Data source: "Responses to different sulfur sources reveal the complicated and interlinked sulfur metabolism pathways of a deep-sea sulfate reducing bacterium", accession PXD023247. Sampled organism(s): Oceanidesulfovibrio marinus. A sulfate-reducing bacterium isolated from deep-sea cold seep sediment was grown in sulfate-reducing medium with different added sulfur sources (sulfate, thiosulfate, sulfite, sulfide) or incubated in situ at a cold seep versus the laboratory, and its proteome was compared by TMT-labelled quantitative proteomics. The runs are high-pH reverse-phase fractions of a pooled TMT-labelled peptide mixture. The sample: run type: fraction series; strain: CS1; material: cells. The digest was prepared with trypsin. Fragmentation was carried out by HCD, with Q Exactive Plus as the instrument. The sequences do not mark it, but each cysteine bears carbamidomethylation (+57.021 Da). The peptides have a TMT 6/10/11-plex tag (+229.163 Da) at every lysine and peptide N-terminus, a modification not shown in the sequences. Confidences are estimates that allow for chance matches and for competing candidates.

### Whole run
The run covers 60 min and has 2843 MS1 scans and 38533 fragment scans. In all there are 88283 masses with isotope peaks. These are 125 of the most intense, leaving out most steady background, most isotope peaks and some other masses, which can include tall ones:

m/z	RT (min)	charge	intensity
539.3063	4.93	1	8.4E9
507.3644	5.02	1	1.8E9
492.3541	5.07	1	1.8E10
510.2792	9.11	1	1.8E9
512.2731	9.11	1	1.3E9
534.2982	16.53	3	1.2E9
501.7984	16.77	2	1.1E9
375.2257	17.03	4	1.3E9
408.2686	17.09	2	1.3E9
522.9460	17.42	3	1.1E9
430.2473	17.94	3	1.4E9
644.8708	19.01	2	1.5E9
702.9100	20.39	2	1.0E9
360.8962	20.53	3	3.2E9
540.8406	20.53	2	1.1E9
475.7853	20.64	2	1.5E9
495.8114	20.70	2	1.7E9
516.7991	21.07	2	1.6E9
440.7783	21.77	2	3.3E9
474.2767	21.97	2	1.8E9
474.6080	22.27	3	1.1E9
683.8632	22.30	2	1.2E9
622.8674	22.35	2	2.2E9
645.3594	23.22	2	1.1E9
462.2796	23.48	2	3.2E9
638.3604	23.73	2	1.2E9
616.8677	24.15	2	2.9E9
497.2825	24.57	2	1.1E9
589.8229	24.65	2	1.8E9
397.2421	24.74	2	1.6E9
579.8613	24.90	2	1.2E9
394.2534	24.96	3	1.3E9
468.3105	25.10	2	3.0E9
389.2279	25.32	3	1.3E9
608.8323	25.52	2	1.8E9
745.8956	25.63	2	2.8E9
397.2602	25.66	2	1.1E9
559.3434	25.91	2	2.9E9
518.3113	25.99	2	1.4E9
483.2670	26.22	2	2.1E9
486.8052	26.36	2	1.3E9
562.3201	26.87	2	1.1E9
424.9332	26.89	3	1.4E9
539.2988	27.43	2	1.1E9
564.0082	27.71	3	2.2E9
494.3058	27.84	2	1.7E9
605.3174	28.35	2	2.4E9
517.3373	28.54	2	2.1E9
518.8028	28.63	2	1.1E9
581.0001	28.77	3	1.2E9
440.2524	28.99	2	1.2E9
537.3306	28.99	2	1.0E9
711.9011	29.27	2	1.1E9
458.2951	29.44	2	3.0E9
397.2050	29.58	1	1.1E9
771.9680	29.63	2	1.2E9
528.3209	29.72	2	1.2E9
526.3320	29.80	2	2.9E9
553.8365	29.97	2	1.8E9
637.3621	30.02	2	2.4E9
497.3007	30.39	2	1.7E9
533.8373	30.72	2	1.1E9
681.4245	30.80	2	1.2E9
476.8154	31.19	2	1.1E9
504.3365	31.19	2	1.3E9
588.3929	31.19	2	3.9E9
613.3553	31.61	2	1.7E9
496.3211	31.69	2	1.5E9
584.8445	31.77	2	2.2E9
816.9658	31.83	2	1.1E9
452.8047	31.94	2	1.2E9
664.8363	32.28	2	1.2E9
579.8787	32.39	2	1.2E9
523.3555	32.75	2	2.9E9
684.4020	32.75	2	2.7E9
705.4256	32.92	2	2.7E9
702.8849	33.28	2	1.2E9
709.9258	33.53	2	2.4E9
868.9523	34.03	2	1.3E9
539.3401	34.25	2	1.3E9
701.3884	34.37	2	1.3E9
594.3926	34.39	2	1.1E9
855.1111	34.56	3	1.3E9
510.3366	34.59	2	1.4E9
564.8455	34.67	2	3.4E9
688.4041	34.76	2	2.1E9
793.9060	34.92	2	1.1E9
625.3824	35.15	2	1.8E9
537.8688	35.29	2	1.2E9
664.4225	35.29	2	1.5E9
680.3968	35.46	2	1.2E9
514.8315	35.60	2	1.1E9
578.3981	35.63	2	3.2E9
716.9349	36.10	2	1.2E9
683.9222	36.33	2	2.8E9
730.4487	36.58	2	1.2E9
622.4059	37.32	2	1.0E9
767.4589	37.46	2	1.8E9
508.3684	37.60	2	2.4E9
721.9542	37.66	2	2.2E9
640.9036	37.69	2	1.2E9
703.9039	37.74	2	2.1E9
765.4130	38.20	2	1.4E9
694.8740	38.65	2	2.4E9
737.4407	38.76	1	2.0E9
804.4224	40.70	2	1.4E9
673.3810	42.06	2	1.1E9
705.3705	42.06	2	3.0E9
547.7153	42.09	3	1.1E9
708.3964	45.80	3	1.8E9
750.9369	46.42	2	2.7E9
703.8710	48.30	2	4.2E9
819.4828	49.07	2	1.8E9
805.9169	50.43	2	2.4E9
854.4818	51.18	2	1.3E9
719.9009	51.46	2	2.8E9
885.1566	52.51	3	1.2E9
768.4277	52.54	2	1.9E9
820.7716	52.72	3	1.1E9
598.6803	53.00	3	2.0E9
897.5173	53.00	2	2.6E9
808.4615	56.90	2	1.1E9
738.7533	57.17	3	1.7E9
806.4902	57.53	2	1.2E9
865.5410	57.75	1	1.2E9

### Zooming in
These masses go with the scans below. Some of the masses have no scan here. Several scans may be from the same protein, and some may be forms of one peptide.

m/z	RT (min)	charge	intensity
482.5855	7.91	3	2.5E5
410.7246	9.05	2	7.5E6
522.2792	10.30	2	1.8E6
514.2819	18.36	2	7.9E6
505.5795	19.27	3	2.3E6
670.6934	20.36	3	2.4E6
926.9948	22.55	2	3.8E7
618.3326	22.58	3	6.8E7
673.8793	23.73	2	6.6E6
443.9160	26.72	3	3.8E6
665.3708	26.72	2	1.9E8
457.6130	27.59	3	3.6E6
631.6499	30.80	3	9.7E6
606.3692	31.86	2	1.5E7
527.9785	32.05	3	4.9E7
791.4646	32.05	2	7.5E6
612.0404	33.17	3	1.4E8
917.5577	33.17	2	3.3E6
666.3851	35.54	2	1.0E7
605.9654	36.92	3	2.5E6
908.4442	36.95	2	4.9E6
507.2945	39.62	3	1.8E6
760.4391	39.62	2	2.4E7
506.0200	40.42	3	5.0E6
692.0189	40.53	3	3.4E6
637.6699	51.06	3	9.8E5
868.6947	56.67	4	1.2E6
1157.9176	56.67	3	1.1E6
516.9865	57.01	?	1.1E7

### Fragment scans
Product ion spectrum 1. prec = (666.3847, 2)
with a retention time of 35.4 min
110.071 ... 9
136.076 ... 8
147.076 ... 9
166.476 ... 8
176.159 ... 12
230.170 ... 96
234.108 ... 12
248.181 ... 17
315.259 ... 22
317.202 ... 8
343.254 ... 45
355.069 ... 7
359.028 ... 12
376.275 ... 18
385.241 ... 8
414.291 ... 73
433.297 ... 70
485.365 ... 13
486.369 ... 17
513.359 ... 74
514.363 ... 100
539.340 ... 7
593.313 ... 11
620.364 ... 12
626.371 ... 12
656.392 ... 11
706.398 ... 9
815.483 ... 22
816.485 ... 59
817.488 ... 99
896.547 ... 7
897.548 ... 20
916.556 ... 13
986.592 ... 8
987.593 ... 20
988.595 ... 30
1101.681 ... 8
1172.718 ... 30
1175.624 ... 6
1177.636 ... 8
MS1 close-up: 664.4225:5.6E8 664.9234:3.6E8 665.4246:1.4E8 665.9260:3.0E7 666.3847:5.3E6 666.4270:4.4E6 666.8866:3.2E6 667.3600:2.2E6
Explained peaks: 376.275 y1+ +K, 539.340 y2+ +Y, 626.371 y3+ +S, 317.202 b1+ +S, 593.313 b3+ +FE, 706.398 b4+ +I, 136.076 imm. Y, 230.170 tag ion
Proposed sequence: SFEISYK
Posterior probability: 90%
Other possibilities: none
From: FtsX-like permease family protein (E8L03_00590, A0ABX6NA96)

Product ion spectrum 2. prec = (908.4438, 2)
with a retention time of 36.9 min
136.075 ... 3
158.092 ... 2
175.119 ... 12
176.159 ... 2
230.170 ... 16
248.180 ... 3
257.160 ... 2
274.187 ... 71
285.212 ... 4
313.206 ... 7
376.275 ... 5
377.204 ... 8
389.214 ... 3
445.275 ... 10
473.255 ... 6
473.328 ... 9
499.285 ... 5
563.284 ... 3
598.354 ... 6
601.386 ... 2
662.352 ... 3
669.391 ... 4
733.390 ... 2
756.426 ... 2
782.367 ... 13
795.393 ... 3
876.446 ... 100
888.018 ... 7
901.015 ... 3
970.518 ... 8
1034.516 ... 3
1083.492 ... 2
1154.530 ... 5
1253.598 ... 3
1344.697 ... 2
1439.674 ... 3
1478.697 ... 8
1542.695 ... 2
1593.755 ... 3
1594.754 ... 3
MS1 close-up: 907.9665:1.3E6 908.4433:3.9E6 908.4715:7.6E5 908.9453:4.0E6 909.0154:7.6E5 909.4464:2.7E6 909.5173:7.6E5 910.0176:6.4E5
Explained peaks: 175.119 y1+ +R, 274.187 y2+ +V, 389.214 y3+ +D, 782.367 y6+ +YTE, 1083.492 y9+ +SVD, 1154.530 y10+ +A, 1253.598 y11+ +V, 1439.674 y12+ +W, 377.204 b1+ +M(ox), 563.284 b2+ +W, 662.352 b3+ +V, 733.390 b4+ +A, 1034.516 b7+ +SVD, 1542.695 b11+, 158.092 y1-NH3+, 257.160 y2-NH3+, 499.285 b2-CH4SO+, 598.354 b3-CH4SO+, 669.391 b4-CH4SO+, 756.426 b5-CH4SO+, 970.518 b7-CH4SO+, 1478.697 b11-CH4SO+, 876.446 precursor-CH4SO++, 136.075 imm. Y, 230.170 tag ion
Proposed sequence: M(ox)WVASVDYTEDVR
Posterior probability: 99%
Other possibilities: none
From: Isoleucine--tRNA ligase (ileS, A0A6P1ZMJ1)

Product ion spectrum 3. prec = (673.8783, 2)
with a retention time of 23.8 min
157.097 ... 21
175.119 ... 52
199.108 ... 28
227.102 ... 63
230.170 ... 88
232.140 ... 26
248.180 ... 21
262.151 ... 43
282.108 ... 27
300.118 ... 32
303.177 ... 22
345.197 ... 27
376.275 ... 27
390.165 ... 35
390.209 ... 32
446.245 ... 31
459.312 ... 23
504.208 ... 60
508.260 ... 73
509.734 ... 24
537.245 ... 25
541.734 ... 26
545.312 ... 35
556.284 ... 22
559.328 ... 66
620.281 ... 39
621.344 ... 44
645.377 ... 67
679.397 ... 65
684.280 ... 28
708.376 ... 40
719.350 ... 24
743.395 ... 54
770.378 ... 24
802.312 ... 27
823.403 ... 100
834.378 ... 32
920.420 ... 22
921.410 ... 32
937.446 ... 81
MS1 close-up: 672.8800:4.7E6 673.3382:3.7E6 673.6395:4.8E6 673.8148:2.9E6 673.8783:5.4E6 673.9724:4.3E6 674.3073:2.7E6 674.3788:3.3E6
Explained peaks: 175.119 y1+ +R, 262.151 y2+ +S, 230.170 tag ion
Proposed sequence: AVNTIVEESR
Posterior probability: 50%
Other possibilities: SLEREIASGR (prob. 10%)
More than one sequence is compatible with the scan.
From: Hydantoinase/oxoprolinase family protein (DQK91_07340, A0A6P1ZMB1), if the peptide is right

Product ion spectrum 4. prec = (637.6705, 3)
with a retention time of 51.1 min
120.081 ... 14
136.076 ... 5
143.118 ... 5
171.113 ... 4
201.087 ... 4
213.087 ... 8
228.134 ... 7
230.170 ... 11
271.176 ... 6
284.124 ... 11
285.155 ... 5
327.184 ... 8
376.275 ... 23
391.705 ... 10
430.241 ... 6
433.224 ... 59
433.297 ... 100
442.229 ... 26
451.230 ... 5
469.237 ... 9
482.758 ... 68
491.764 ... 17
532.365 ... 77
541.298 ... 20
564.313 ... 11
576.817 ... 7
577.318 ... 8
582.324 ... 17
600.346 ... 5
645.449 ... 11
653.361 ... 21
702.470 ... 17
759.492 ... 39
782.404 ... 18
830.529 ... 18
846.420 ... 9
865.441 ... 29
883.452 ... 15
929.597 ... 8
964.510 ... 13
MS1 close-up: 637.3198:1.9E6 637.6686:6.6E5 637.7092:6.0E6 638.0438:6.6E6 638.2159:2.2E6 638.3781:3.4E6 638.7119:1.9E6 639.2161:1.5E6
Explained peaks: 430.241 y4+, 600.346 y6+ +GL, 582.324 y6-H2O+, 136.076 imm. Y, 230.170 tag ion
Proposed sequence: LMVAYLDEM(ox)GLPGTR
Posterior probability: 30%
Other possibilities: LM(ox)VAYLDEMGLPGTR (prob. 25%); AENGTHRIRGCGTPR (prob. 15%)
From: Hydantoinase/oxoprolinase family protein (DQK91_07340, A0A6P1ZMB1), if the peptide is right

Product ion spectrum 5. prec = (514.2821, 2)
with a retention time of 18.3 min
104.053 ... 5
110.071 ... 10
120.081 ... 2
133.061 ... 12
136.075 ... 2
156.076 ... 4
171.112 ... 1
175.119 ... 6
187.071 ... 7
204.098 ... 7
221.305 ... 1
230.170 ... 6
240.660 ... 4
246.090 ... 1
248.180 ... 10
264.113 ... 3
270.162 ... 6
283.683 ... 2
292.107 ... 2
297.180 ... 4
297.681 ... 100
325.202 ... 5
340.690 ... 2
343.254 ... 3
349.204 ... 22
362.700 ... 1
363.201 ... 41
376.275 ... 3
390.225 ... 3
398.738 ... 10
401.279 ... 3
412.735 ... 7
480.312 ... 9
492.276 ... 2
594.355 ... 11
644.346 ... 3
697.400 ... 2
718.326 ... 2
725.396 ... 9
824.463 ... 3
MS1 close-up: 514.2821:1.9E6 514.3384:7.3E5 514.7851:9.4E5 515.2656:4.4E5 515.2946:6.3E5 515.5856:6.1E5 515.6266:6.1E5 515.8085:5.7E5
Explained peaks: 133.061 y1+ +N, 204.098 y2+ +A, 343.254 b1+ +I, 480.312 b2+ +H, 594.355 b3+ +N, 725.396 b4+ +M, 363.201 b4++, 824.463 b5+ +V, 412.735 b5++, 187.071 y2-NH3+, 697.400 a4+, 104.053 imm. M, 110.071 imm. H, 230.170 tag ion
Proposed sequence: IHNMVAN
Posterior probability: 99%
Other possibilities: none
From: Isoleucine--tRNA ligase (ileS, A0A6P1ZMJ1)

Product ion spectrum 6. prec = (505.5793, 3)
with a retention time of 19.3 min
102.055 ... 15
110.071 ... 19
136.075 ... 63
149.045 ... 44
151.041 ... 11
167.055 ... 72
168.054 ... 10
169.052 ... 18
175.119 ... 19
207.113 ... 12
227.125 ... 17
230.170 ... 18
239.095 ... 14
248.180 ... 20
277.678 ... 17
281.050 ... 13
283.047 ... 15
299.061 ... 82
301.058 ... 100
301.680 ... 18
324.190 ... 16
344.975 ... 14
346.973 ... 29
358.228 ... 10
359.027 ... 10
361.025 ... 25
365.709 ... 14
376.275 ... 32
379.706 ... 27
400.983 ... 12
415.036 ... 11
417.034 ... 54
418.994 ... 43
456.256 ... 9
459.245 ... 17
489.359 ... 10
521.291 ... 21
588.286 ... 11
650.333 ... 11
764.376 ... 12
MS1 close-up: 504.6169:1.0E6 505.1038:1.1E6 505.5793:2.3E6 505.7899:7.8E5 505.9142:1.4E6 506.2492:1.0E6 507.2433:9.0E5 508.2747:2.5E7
Explained peaks: 175.119 y1+ +R, 459.245 y3+ +FH, 588.286 y4+ +E, 358.228 b2+ +AG, 521.291 b3+ +Y, 650.333 b4+ +E, 764.376 b5+ +N, 102.055 imm. E, 110.071 imm. H, 136.075 imm. Y, 230.170 tag ion
Proposed sequence: AGYENYEFHR
Posterior probability: 99%
Other possibilities: none
From: Isoleucine--tRNA ligase (ileS, A0A6P1ZMJ1)

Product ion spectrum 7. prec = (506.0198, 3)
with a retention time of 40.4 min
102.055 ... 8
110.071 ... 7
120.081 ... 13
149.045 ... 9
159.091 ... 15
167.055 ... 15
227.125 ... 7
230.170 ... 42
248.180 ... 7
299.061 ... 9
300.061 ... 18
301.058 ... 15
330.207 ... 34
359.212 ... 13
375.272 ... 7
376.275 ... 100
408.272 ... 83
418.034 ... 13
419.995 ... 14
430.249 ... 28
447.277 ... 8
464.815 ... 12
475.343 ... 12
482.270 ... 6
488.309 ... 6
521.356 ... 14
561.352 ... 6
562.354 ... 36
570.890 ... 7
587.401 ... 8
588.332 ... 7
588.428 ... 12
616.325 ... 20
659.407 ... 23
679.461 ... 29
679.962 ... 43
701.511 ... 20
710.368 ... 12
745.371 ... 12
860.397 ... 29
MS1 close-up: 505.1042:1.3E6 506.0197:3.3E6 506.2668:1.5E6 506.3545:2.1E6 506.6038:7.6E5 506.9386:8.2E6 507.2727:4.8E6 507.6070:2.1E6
Explained peaks: 376.275 y1+ +K, 475.343 y2+ +V, 588.428 y3+ +I, 701.511 y4+ +I, 587.401 y6++ +KD, 408.272 b3++ +LKD, 464.815 b4++ +I, 521.356 b5++ +I, 570.890 b6++ +V, 230.170 tag ion
Proposed sequence: LKDIIVK
Posterior probability: 60%
Other possibilities: IKDILVK (prob. 40%)
Leucine and isoleucine cannot be told apart here.
From: Isoleucine--tRNA ligase (ileS, A0A6P1ZMJ1)
Likely also present: EAWEDPWK (3+, m/z 506.94): 430.249 b2+, 562.354 y2+, 616.325 b3+, 659.407 y3+, 745.371 b4+, 860.397 b5+

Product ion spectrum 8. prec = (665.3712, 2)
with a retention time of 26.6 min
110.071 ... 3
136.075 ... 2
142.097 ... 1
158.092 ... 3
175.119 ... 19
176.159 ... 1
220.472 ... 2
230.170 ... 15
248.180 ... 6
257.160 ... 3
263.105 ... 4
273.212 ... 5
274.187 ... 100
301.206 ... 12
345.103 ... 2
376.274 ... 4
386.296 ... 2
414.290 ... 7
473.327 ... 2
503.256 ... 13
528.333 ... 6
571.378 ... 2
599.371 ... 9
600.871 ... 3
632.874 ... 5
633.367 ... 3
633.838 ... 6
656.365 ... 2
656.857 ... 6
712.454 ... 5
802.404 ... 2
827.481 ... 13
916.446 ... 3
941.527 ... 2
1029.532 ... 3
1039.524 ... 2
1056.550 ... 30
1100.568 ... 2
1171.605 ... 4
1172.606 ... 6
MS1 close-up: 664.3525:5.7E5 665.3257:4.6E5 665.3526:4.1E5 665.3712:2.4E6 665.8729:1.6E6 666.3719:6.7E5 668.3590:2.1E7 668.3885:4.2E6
Explained peaks: 175.119 y1+ +R, 274.187 y2+ +V, 503.256 y4+ +ND, 802.404 y7+ +AID, 916.446 y8+ +N, 1029.532 y9+ +L, 301.206 b1+ +A, 414.290 b2+ +L, 528.333 b3+ +N, 599.371 b4+ +A, 712.454 b5+ +I, 827.481 b6+ +D, 941.527 b7+ +N, 1056.550 b8+ +D, 158.092 y1-NH3+, 257.160 y2-NH3+, 1039.524 b8-NH3+, 273.212 a1+, 386.296 a2+, 571.378 a4+, 656.365 precursor-H2O++, 656.857 precursor-NH3++, 345.103 int. DND, 230.170 tag ion
Proposed sequence: ALNAIDNDVR
Posterior probability: 99%
Other possibilities: none
From: Isoleucine--tRNA ligase (ileS, A0A6P1ZMJ1)

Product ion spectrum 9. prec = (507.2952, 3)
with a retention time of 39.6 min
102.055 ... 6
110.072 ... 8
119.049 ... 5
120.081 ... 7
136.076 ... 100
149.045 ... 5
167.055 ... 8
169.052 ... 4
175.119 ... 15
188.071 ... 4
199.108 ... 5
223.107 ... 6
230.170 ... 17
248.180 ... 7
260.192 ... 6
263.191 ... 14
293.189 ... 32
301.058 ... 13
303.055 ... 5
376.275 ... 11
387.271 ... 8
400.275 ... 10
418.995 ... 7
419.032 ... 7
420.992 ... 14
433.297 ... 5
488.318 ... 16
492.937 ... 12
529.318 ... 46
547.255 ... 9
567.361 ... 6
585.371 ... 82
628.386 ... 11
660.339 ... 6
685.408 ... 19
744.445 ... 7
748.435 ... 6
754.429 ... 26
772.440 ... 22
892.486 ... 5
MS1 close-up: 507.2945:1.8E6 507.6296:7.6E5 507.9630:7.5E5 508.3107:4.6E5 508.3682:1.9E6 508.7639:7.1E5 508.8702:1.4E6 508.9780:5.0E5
Explained peaks: 175.119 y1+ +R, 387.271 y3+ +LV, 488.318 y4+ +T, 585.371 y5+ +P, 293.189 y5++, 748.435 y6+ +Y, 892.486 y8+ +GS, 400.275 b2+ +GI, 529.318 b3+ +E, 628.386 b4+ +V, 685.408 b5+ +G, 772.440 b6+ +S, 567.361 y5-H2O+, 754.429 b6-H2O+, 744.445 a6+, 199.108 int. PT, 102.055 imm. E, 136.076 imm. Y, 230.170 tag ion
Proposed sequence: GIEVGSYPTLVR
Posterior probability: 99%
Other possibilities: none
From: Hydantoinase/oxoprolinase family protein (DQK91_07340, A0A6P1ZMB1)

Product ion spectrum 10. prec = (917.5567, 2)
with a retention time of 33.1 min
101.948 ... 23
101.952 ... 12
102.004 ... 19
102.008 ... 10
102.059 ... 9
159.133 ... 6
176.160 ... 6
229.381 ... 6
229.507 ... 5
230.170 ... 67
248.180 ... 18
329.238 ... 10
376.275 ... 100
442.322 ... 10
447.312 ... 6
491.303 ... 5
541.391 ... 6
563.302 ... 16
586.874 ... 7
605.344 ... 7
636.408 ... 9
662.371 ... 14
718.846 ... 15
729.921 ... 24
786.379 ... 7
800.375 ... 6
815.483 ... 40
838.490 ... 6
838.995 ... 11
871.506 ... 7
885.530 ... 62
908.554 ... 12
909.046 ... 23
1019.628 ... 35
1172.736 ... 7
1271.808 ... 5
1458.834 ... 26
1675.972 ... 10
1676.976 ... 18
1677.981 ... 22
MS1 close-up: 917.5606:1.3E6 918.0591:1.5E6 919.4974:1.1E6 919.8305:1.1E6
Explained peaks: 376.275 y1+ +K, 491.303 y2+ +D, 605.344 y3+ +N, 815.483 y5+ +PL, 1172.736 y6+ +K, 586.874 y6++, 1271.808 y7+ +V, 636.408 y7++, 563.302 b3+ +GFE, 662.371 b4+ +V, 1019.628 b5+ +K, 1458.834 b9+, 729.921 b9++, 908.554 precursor-H2O++, 909.046 precursor-NH3++, 230.170 tag ion
Proposed sequence: GFEVKPLNDK
Posterior probability: 99%
Other possibilities: none
From: Hydantoinase/oxoprolinase family protein (DQK91_07340, A0A6P1ZMB1)

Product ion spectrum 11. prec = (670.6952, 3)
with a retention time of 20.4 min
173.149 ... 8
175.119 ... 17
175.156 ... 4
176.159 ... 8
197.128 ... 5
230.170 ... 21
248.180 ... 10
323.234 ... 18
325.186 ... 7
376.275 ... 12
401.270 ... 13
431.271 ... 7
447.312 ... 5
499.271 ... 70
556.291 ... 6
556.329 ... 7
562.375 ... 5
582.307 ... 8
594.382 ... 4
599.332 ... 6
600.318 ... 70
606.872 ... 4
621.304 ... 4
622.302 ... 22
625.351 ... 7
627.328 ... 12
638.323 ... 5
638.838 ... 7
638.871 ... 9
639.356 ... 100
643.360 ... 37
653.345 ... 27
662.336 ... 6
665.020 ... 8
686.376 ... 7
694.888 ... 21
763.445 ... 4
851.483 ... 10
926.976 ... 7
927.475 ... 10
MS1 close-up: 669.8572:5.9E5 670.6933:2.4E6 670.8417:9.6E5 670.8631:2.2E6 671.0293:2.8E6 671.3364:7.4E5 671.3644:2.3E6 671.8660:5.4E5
Explained peaks: none
Proposed sequence: no peptide assigned

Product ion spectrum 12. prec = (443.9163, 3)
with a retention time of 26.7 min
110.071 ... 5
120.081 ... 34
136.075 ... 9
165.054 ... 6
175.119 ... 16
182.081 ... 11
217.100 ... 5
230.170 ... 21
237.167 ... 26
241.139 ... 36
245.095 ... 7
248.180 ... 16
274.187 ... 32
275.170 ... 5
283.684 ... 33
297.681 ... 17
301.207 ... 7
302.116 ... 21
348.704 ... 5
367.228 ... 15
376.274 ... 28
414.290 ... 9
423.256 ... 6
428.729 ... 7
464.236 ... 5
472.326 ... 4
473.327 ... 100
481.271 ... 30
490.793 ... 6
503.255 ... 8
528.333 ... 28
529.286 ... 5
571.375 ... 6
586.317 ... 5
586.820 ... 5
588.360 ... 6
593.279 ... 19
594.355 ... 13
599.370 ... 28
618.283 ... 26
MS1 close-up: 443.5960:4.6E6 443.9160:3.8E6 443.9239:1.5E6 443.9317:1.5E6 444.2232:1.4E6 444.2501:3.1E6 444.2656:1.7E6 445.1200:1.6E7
The same neutral mass as scan 8, in a different charge state and at about the same time. Shared peaks include that scan's b1+, b2+, b3+, b4+, y1+, y2+ and y4+.
Explained peaks: 175.119 y1+ +R, 274.187 y2+ +V, 503.255 y4+ +ND, 618.283 y5+ +D, 301.207 b1+ +A, 414.290 b2+ +L, 528.333 b3+ +N, 599.370 b4+ +A, 571.375 a4+, 230.170 tag ion
Proposed sequence: ALNAIDNDVR
Posterior probability: 99%
Other possibilities: none
From: Isoleucine--tRNA ligase (ileS, A0A6P1ZMJ1)

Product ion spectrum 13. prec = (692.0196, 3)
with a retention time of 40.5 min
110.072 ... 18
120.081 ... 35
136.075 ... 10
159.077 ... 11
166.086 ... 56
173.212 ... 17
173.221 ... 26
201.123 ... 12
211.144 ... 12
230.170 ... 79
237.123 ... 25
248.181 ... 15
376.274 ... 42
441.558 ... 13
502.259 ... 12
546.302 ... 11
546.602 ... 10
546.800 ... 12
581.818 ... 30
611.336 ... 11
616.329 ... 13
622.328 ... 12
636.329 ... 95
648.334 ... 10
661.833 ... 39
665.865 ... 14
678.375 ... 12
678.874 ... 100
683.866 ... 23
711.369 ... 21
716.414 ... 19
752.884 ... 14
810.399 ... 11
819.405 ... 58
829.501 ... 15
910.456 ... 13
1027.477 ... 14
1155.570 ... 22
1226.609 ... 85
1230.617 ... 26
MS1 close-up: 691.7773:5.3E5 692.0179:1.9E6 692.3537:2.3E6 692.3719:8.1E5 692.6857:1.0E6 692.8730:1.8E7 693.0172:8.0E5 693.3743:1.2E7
Explained peaks: 166.086 y1+ +F, 237.123 y2+ +A, 546.302 b7++, 581.818 b8++ +A, 661.833 b9++ +C, 711.369 b10++ +V, 819.405 b12++ +TD, 752.884 b11-H2O++, 810.399 b12-H2O++, 910.456 b14-H2O++, 110.072 imm. H, 120.081 imm. F, 230.170 tag ion, 546.800 b7++ 13C
Proposed sequence: VFHNIHNACVTDLSAF
Posterior probability: 85%
Other possibilities: none
From: Isoleucine--tRNA ligase (ileS, A0A6P1ZMJ1)

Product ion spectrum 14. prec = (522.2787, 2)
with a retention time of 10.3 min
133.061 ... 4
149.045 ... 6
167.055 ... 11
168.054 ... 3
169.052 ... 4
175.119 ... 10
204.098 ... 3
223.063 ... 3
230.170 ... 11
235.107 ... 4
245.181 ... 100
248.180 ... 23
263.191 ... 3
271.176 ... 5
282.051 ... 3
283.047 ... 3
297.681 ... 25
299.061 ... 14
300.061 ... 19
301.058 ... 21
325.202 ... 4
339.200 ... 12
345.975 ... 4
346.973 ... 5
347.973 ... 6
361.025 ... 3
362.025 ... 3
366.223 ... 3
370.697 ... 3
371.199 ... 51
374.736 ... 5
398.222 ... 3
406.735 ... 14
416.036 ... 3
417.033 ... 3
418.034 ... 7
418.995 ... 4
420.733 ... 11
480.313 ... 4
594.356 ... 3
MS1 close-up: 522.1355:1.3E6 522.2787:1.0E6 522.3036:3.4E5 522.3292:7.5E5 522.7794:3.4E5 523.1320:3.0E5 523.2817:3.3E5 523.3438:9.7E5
Relative to scan 5, this peptide measures about 15.99 Da heavier. The peaks in common include that scan's b2+, b3+, y1+ and y2+. Shifted by that mass, divided by the ion's charge: that scan's b4++ to 371.199, b5++ to 420.733.
Explained peaks: 133.061 y1+ +N, 204.098 y2+ +A, 480.313 b2+ +IH, 594.356 b3+ +N, 371.199 b4++ +M(ox), 420.733 b5++ +V, 230.170 tag ion
Proposed sequence: IHNM(ox)VAN
Posterior probability: 98%
Other possibilities: none
From: Isoleucine--tRNA ligase (ileS, A0A6P1ZMJ1)

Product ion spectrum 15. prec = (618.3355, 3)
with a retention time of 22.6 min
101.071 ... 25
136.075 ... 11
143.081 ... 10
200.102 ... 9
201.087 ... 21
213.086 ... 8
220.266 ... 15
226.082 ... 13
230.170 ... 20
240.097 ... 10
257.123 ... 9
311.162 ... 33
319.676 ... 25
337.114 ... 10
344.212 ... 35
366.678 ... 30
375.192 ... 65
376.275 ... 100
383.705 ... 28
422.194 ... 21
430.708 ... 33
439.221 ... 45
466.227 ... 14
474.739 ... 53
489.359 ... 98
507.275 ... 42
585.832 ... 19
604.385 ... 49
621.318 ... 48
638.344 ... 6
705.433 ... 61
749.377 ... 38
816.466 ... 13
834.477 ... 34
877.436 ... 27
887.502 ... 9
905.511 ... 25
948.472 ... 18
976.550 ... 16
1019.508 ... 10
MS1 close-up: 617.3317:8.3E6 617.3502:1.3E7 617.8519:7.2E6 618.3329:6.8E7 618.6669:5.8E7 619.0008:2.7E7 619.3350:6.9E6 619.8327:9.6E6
Explained peaks: 376.275 y1+ +K, 489.359 y2+ +L, 604.385 y3+ +D, 705.433 y4+ +T, 834.477 y5+ +E, 905.511 y6+ +A, 976.550 y7+ +A, 344.212 b1+ +N, 507.275 b2+ +Y, 621.318 b3+ +N, 749.377 b4+ +Q, 877.436 b5+ +Q, 948.472 b6+ +A, 1019.508 b7+ +A, 816.466 y5-H2O+, 887.502 y6-H2O+, 143.081 int. AA, 200.102 int. QA, 201.087 int. AE, 257.123 int. QQ, 101.071 imm. Q, 136.075 imm. Y, 230.170 tag ion
Proposed sequence: NYNQQAAETDLK
Posterior probability: 99%
Other possibilities: none
From: Hydantoinase/oxoprolinase family protein (DQK91_07340, A0A6P1ZMB1)

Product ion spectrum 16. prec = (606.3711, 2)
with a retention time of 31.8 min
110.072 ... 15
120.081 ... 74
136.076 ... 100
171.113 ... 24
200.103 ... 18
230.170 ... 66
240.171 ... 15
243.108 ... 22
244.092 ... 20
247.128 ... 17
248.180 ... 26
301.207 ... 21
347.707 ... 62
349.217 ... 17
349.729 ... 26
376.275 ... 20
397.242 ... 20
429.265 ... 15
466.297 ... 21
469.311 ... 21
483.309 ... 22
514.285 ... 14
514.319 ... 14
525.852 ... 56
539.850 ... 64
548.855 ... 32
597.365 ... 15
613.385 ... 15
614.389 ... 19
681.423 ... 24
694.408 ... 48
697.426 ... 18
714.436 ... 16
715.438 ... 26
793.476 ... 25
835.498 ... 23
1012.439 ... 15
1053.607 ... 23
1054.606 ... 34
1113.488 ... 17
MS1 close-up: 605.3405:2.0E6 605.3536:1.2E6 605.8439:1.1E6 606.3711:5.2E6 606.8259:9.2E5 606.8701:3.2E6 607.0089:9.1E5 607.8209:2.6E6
Explained peaks: 247.128 y2+ +LD, 514.285 y5+ +PGI, 301.207 b1+ +A, 429.265 b2+ +Q, 349.729 b4++ +LR, 483.309 b7++ +PGI, 539.850 b8++ +L, 681.423 b4-NH3+, 835.498 b6-NH3+, 597.365 precursor-H2O++, 230.170 tag ion
Proposed sequence: AQLRPGILD
Posterior probability: 99%
Other possibilities: none
From: Hydantoinase/oxoprolinase family protein (DQK91_07340, A0A6P1ZMB1)

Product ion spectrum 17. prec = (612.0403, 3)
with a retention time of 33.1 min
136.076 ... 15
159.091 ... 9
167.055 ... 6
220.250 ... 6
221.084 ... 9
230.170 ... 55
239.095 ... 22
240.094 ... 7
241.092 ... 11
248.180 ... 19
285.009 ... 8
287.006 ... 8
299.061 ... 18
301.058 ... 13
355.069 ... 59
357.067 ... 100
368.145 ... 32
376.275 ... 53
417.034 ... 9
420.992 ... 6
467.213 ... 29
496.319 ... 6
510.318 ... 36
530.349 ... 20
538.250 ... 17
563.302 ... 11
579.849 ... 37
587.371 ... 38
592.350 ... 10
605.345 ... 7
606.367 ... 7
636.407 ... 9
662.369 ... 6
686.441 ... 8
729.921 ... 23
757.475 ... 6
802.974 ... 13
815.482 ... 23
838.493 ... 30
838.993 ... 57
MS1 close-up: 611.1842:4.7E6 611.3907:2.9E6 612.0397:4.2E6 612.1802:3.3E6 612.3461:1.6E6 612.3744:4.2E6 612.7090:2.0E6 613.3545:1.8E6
Same neutral mass as scan 10, at another charge and at about the same time. Shared peaks include scan 10's b3+, b4+, b9++, y1+, y3+, y5+ and y7++.
Explained peaks: 376.275 y1+ +K, 605.345 y3+ +ND, 815.482 y5+ +PL, 636.407 y7++ +VK, 563.302 b3+ +GFE, 662.369 b4+ +V, 510.318 b5++ +K, 729.921 b9++, 606.367 precursor-NH3+++, 230.170 tag ion
Proposed sequence: GFEVKPLNDK
Posterior probability: 99%
Other possibilities: none
From: Hydantoinase/oxoprolinase family protein (DQK91_07340, A0A6P1ZMB1)

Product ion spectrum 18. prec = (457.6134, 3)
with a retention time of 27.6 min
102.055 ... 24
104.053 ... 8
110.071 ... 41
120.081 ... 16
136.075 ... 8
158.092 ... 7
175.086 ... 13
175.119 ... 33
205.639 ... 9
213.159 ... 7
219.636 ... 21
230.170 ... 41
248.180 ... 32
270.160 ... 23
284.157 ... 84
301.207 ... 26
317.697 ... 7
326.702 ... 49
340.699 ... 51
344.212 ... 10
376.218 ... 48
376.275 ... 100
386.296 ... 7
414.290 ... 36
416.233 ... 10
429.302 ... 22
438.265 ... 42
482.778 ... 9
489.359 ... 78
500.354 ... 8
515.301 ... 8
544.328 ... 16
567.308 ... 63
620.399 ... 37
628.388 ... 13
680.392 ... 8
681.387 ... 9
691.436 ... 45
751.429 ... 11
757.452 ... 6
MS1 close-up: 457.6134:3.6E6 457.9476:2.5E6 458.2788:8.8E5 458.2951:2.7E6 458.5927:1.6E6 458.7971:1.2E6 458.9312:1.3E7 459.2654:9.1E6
Explained peaks: 376.275 y1+ +K, 489.359 y2+ +L, 620.399 y3+ +M, 691.436 y4+ +A, 301.207 b1+ +A, 438.265 b2+ +H, 219.636 b2++, 567.308 b3+ +E, 284.157 b3++, 680.392 b4+ +I, 340.699 b4++, 751.429 b5+ +A, 376.218 b5++, 102.055 imm. E, 104.053 imm. M, 110.071 imm. H, 230.170 tag ion
Proposed sequence: AHEIAMLK
Posterior probability: 99%
Other possibilities: none
From: Hydantoinase/oxoprolinase family protein (DQK91_07340, A0A6P1ZMB1)

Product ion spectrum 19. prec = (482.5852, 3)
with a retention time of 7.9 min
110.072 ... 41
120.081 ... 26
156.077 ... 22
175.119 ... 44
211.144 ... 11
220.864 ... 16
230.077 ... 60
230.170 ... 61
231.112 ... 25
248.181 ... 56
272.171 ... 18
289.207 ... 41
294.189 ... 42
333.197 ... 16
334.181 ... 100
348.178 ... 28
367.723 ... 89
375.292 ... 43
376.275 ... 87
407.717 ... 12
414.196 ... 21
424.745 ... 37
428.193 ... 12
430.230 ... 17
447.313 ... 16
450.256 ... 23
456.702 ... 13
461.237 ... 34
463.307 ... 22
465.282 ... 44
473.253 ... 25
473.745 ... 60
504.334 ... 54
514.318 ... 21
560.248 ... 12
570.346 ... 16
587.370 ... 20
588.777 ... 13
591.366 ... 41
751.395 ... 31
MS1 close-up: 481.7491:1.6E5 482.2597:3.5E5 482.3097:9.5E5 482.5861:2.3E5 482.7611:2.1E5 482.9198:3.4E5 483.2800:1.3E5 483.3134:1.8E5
Explained peaks: 376.275 y1+ +K, 463.307 y2+ +S, 591.366 y4+ +GA, 751.395 y5+ +C, 461.237 b2+ +AC, 348.178 b4++ +PH, 428.193 b5++ +C, 456.702 b6++ +G, 110.072 imm. H, 230.170 tag ion
Proposed sequence: ACPHCGASK
Posterior probability: 99%
Other possibilities: none
From: Isoleucine--tRNA ligase (ileS, A0A6P1ZMJ1)

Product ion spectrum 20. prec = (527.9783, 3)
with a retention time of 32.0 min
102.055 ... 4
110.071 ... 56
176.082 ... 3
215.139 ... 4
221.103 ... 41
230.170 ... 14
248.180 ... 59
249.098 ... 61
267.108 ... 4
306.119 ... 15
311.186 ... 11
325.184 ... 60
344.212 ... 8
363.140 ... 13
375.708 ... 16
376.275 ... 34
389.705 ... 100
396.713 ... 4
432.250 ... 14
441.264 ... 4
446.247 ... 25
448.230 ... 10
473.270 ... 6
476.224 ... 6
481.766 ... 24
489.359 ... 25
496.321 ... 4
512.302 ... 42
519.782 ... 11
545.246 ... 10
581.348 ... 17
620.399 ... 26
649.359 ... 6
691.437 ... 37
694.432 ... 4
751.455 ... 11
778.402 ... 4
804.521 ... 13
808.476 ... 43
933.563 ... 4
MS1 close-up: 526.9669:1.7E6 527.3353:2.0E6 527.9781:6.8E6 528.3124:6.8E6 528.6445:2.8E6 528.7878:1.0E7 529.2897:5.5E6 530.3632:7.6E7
Relative to scan 18, the neutral mass is about 211.09 Da heavier. Recurring here: scan 18's y1+, y2+, y3+ and y4+. Shifted by that mass, divided by the ion's charge: scan 18's b1+ to 512.302 (b3+ here), b2+ to 649.359 (b4+ here), b2++ to 325.184 (b4++ here), b3+ to 778.402 (b5+ here), b3++ to 389.705 (b5++ here).
Explained peaks: 376.275 y1+ +K, 489.359 y2+ +L, 620.399 y3+ +M, 691.437 y4+ +A, 804.521 y5+ +I, 933.563 y6+ +E, 344.212 b1+ +N, 441.264 b2+ +P, 512.302 b3+ +A, 649.359 b4+ +H, 325.184 b4++, 778.402 b5+ +E, 389.705 b5++, 446.247 b6++ +I, 481.766 b7++ +A, 249.098 int. HE-H2O, 267.108 int. HE, 102.055 imm. E, 110.071 imm. H, 230.170 tag ion
Proposed sequence: NPAHEIAMLK
Posterior probability: 99%
Other possibilities: none
From: Hydantoinase/oxoprolinase family protein (DQK91_07340, A0A6P1ZMB1)

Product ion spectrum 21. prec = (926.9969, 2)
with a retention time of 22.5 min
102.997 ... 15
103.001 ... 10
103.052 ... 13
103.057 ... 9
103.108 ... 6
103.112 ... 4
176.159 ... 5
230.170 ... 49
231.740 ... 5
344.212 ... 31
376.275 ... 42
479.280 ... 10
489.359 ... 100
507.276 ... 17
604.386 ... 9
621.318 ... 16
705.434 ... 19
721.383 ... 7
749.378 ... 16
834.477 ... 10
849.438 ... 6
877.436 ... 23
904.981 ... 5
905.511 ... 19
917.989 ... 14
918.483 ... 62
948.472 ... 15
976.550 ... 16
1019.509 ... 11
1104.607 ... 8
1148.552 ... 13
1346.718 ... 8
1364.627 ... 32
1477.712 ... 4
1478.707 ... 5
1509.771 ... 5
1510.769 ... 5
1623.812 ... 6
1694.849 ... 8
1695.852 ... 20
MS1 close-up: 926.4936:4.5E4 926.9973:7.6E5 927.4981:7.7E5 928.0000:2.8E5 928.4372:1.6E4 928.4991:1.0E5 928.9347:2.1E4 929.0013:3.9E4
Same neutral mass as scan 15, in a different charge state and at about the same time. The peaks in common include that scan's b7+, y1+, y2+, y3+, y4+, y5+, y6+ and y7+.
Explained peaks: 376.275 y1+ +K, 489.359 y2+ +L, 604.386 y3+ +D, 705.434 y4+ +T, 834.477 y5+ +E, 905.511 y6+ +A, 976.550 y7+ +A, 1104.607 y8+ +Q, 1346.718 y10+ +NQ, 1509.771 y11+ +Y, 344.212 b1+ +N, 507.276 b2+ +Y, 621.318 b3+ +N, 749.378 b4+ +Q, 877.436 b5+ +Q, 948.472 b6+ +A, 1019.509 b7+ +A, 1148.552 b8+ +E, 1364.627 b10+ +TD, 1477.712 b11+ +L, 479.280 a2+, 721.383 a4+, 849.438 a5+, 917.989 precursor-H2O++, 918.483 precursor-NH3++, 230.170 tag ion, 1478.707 b11+ 13C, 1510.769 y11+ 13C
Proposed sequence: NYNQQAAETDLK
Posterior probability: 99%
Other possibilities: none
From: Hydantoinase/oxoprolinase family protein (DQK91_07340, A0A6P1ZMB1)

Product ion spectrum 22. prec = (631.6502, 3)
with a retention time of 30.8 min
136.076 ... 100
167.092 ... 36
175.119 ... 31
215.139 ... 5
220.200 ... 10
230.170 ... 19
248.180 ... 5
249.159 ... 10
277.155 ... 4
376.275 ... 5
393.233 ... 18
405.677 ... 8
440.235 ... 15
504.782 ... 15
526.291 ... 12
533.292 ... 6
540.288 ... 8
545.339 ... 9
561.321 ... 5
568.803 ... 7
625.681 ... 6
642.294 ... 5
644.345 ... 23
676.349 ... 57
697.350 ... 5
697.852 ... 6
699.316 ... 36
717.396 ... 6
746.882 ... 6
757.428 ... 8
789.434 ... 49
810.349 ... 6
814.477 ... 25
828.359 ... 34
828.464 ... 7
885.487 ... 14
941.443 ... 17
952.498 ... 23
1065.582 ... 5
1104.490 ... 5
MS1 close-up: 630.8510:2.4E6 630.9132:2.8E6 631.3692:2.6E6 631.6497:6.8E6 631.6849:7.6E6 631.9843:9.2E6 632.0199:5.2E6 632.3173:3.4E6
Explained peaks: 175.119 y1+ +R, 440.235 y3+ +QH, 642.294 y5+ +SD, 699.316 y6+ +G, 828.359 y7+ +E, 941.443 y8+ +L, 393.233 b1+ +Y, 561.321 b3+ +PA, 676.349 b4+ +D, 789.434 b5+ +L, 952.498 b6+ +Y, 1065.582 b7+ +L, 810.349 y7-H2O+, 405.677 y7-H2O++, 249.159 int. LY-CO, 277.155 int. LY, 136.076 imm. Y, 230.170 tag ion
Proposed sequence: YPADLYLEGSDQHR
Posterior probability: 99%
Other possibilities: none
From: Isoleucine--tRNA ligase (ileS, A0A6P1ZMJ1)

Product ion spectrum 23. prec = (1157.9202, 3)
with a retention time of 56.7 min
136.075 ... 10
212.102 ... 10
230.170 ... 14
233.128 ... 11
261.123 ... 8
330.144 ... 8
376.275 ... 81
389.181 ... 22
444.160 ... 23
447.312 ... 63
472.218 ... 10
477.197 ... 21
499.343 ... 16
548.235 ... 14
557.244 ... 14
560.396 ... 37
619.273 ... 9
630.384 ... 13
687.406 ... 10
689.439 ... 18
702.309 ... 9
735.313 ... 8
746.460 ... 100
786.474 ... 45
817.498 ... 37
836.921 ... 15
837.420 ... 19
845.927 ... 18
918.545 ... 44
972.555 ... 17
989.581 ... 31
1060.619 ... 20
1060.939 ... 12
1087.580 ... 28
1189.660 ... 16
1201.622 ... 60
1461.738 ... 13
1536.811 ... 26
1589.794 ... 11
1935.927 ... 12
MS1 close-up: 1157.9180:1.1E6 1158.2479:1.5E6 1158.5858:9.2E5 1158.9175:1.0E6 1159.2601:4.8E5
Explained peaks: 376.275 y1+ +K, 447.312 y2+ +A, 560.396 y3+ +L, 689.439 y4+ +E, 746.460 y5+ +G, 817.498 y6+ +A, 918.545 y7+ +T, 989.581 y8+ +A, 1060.619 y9+ +A, 1189.660 y10+ +E, 1536.811 y13+ +PSY, 499.343 b3+ +LGV, 630.384 b4+ +M, 687.406 b5+ +G, 786.474 b6+ +V, 972.555 b7+ +W, 1087.580 b8+ +D, 1201.622 b9+ +N, 1461.738 b11+ +PY, 1589.794 b12+ +Q, 1935.927 b15+ +TMN, 212.102 int. NP, 233.128 int. PY-CO, 261.123 int. PY, 389.181 int. PYQ, 477.197 int. PSYE, 548.235 int. PSYEA, 619.273 int. PSYEAA, 735.313 int. PYQTMN, 136.075 imm. Y, 230.170 tag ion
Proposed sequence: LGVMGVWDNPYQTMNPSYEAATAGELAK
Posterior probability: 99%
Other possibilities: none
From: Isoleucine--tRNA ligase (ileS, A0A6P1ZMJ1)

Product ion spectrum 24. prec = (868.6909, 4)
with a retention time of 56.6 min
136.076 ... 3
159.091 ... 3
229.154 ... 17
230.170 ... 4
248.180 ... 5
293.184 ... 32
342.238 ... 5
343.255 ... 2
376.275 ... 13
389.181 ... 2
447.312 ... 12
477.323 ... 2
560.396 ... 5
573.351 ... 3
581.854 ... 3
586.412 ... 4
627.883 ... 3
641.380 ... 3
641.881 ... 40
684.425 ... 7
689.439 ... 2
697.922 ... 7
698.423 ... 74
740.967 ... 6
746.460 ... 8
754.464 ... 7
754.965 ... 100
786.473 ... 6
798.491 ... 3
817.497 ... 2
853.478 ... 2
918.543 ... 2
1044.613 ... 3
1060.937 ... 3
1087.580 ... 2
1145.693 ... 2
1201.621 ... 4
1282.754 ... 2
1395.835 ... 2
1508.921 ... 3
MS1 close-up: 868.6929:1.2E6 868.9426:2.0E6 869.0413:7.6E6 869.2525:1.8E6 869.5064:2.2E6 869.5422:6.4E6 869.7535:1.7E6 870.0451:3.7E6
The same neutral mass as scan 23, at another charge and at about the same time. Shared peaks include that scan's b9+, y1+, y2+, y3+, y4+, y5+, y6+ and y7+.
Explained peaks: 376.275 y1+ +K, 447.312 y2+ +A, 560.396 y3+ +L, 689.439 y4+ +E, 746.460 y5+ +G, 817.497 y6+ +A, 918.543 y7+ +T, 343.255 b1+ +L, 786.473 b6+, 1087.580 b8+ +WD, 1201.621 b9+ +N, 136.076 imm. Y, 159.091 imm. W, 230.170 tag ion
Proposed sequence: LGVMGVWDNPYQTMNPSYEAATAGELAK
Posterior probability: 90%
Other possibilities: none
From: Isoleucine--tRNA ligase (ileS, A0A6P1ZMJ1)

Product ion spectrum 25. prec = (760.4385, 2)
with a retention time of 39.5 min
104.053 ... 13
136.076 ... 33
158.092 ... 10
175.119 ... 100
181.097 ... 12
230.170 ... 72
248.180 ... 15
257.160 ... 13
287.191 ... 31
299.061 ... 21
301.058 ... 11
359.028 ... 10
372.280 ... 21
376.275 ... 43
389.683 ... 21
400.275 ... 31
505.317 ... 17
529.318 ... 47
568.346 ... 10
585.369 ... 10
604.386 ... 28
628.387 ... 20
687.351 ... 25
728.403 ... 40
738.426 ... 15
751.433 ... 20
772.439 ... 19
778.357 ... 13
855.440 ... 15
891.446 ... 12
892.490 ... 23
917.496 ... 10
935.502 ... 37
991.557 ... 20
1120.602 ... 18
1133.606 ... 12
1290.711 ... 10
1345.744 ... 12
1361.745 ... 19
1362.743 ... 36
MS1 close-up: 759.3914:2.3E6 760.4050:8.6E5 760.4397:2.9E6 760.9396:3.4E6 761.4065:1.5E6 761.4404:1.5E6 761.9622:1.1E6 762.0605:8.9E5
Same neutral mass as scan 9, at another charge and at about the same time. Shared peaks include scan 9's b2+, b3+, b4+, b6+, y1+, y5+ and y8+.
Explained peaks: 175.119 y1+ +R, 585.369 y5+, 892.490 y8+ +GSY, 991.557 y9+ +V, 1120.602 y10+ +E, 287.191 b1+ +G, 400.275 b2+ +I, 529.318 b3+ +E, 628.387 b4+ +V, 772.439 b6+ +GS, 935.502 b7+ +Y, 1133.606 b9+ +PT, 1345.744 b11+ +LV, 158.092 y1-NH3+, 257.160 y2-NH3+, 568.346 y5-NH3+, 917.496 b7-H2O+, 372.280 a2+, 751.433 precursor-H2O++, 136.076 imm. Y, 230.170 tag ion
Proposed sequence: GIEVGSYPTLVR
Posterior probability: 99%
Other possibilities: none
From: Hydantoinase/oxoprolinase family protein (DQK91_07340, A0A6P1ZMB1)

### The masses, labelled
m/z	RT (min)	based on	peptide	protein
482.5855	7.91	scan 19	ACPHCGASK	ileS
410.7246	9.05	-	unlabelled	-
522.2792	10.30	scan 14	IHNM(ox)VAN	ileS
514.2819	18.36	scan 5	IHNMVAN	ileS
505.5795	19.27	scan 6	AGYENYEFHR	ileS
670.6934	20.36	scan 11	unlabelled	-
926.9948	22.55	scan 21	NYNQQAAETDLK	Hydantoinase/oxoprolinase family protein (A0A6P1ZMB1)
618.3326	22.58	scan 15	NYNQQAAETDLK	Hydantoinase/oxoprolinase family protein (A0A6P1ZMB1)
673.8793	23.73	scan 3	AVNTIVEESR (only a guess)	Hydantoinase/oxoprolinase family protein (A0A6P1ZMB1), if the peptide is right
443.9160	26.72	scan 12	ALNAIDNDVR	ileS
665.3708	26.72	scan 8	ALNAIDNDVR	ileS
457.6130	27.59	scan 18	AHEIAMLK	Hydantoinase/oxoprolinase family protein (A0A6P1ZMB1)
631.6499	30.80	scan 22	YPADLYLEGSDQHR	ileS
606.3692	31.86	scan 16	AQLRPGILD	Hydantoinase/oxoprolinase family protein (A0A6P1ZMB1)
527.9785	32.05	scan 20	NPAHEIAMLK	Hydantoinase/oxoprolinase family protein (A0A6P1ZMB1)
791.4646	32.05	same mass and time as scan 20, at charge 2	NPAHEIAMLK	Hydantoinase/oxoprolinase family protein (A0A6P1ZMB1)
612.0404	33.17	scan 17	GFEVKPLNDK	Hydantoinase/oxoprolinase family protein (A0A6P1ZMB1)
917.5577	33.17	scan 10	GFEVKPLNDK	Hydantoinase/oxoprolinase family protein (A0A6P1ZMB1)
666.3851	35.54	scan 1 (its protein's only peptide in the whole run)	SFEISYK	FtsX-like permease family protein (A0ABX6NA96) (rests on one peptide)
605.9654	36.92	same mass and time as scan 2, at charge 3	M(ox)WVASVDYTEDVR	ileS
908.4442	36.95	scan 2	M(ox)WVASVDYTEDVR	ileS
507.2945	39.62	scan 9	GIEVGSYPTLVR	Hydantoinase/oxoprolinase family protein (A0A6P1ZMB1)
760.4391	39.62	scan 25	GIEVGSYPTLVR	Hydantoinase/oxoprolinase family protein (A0A6P1ZMB1)
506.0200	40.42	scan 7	LKDIIVK (I or L uncertain)	ileS
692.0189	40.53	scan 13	VFHNIHNACVTDLSAF	ileS
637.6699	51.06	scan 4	LMVAYLDEM(ox)GLPGTR (only a guess)	Hydantoinase/oxoprolinase family protein (A0A6P1ZMB1), if the peptide is right
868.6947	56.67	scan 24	LGVMGVWDNPYQTMNPSYEAATAGELAK	ileS
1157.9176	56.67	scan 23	LGVMGVWDNPYQTMNPSYEAATAGELAK	ileS
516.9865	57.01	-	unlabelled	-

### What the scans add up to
- Scans 2, 5, 6, 7, 8, 12, 13, 14, 19, 22, 23 and 24: 9 peptides of Isoleucine--tRNA ligase (ileS, A0A6P1ZMJ1). These scans cover residues 74-80, 144-171, 436-445, 455-461, 529-537, 567-580, 640-652 and 713-738 of its 949 residues.
- Scans 9, 10, 15, 16, 17, 18, 20, 21 and 25: 6 peptides of Hydantoinase/oxoprolinase family protein (DQK91_07340, A0A6P1ZMB1). These scans cover residues 109-118, 145-154, 282-293, 487-498 and 545-553 of its 553 residues. Scans 3 and 4 may belong here too.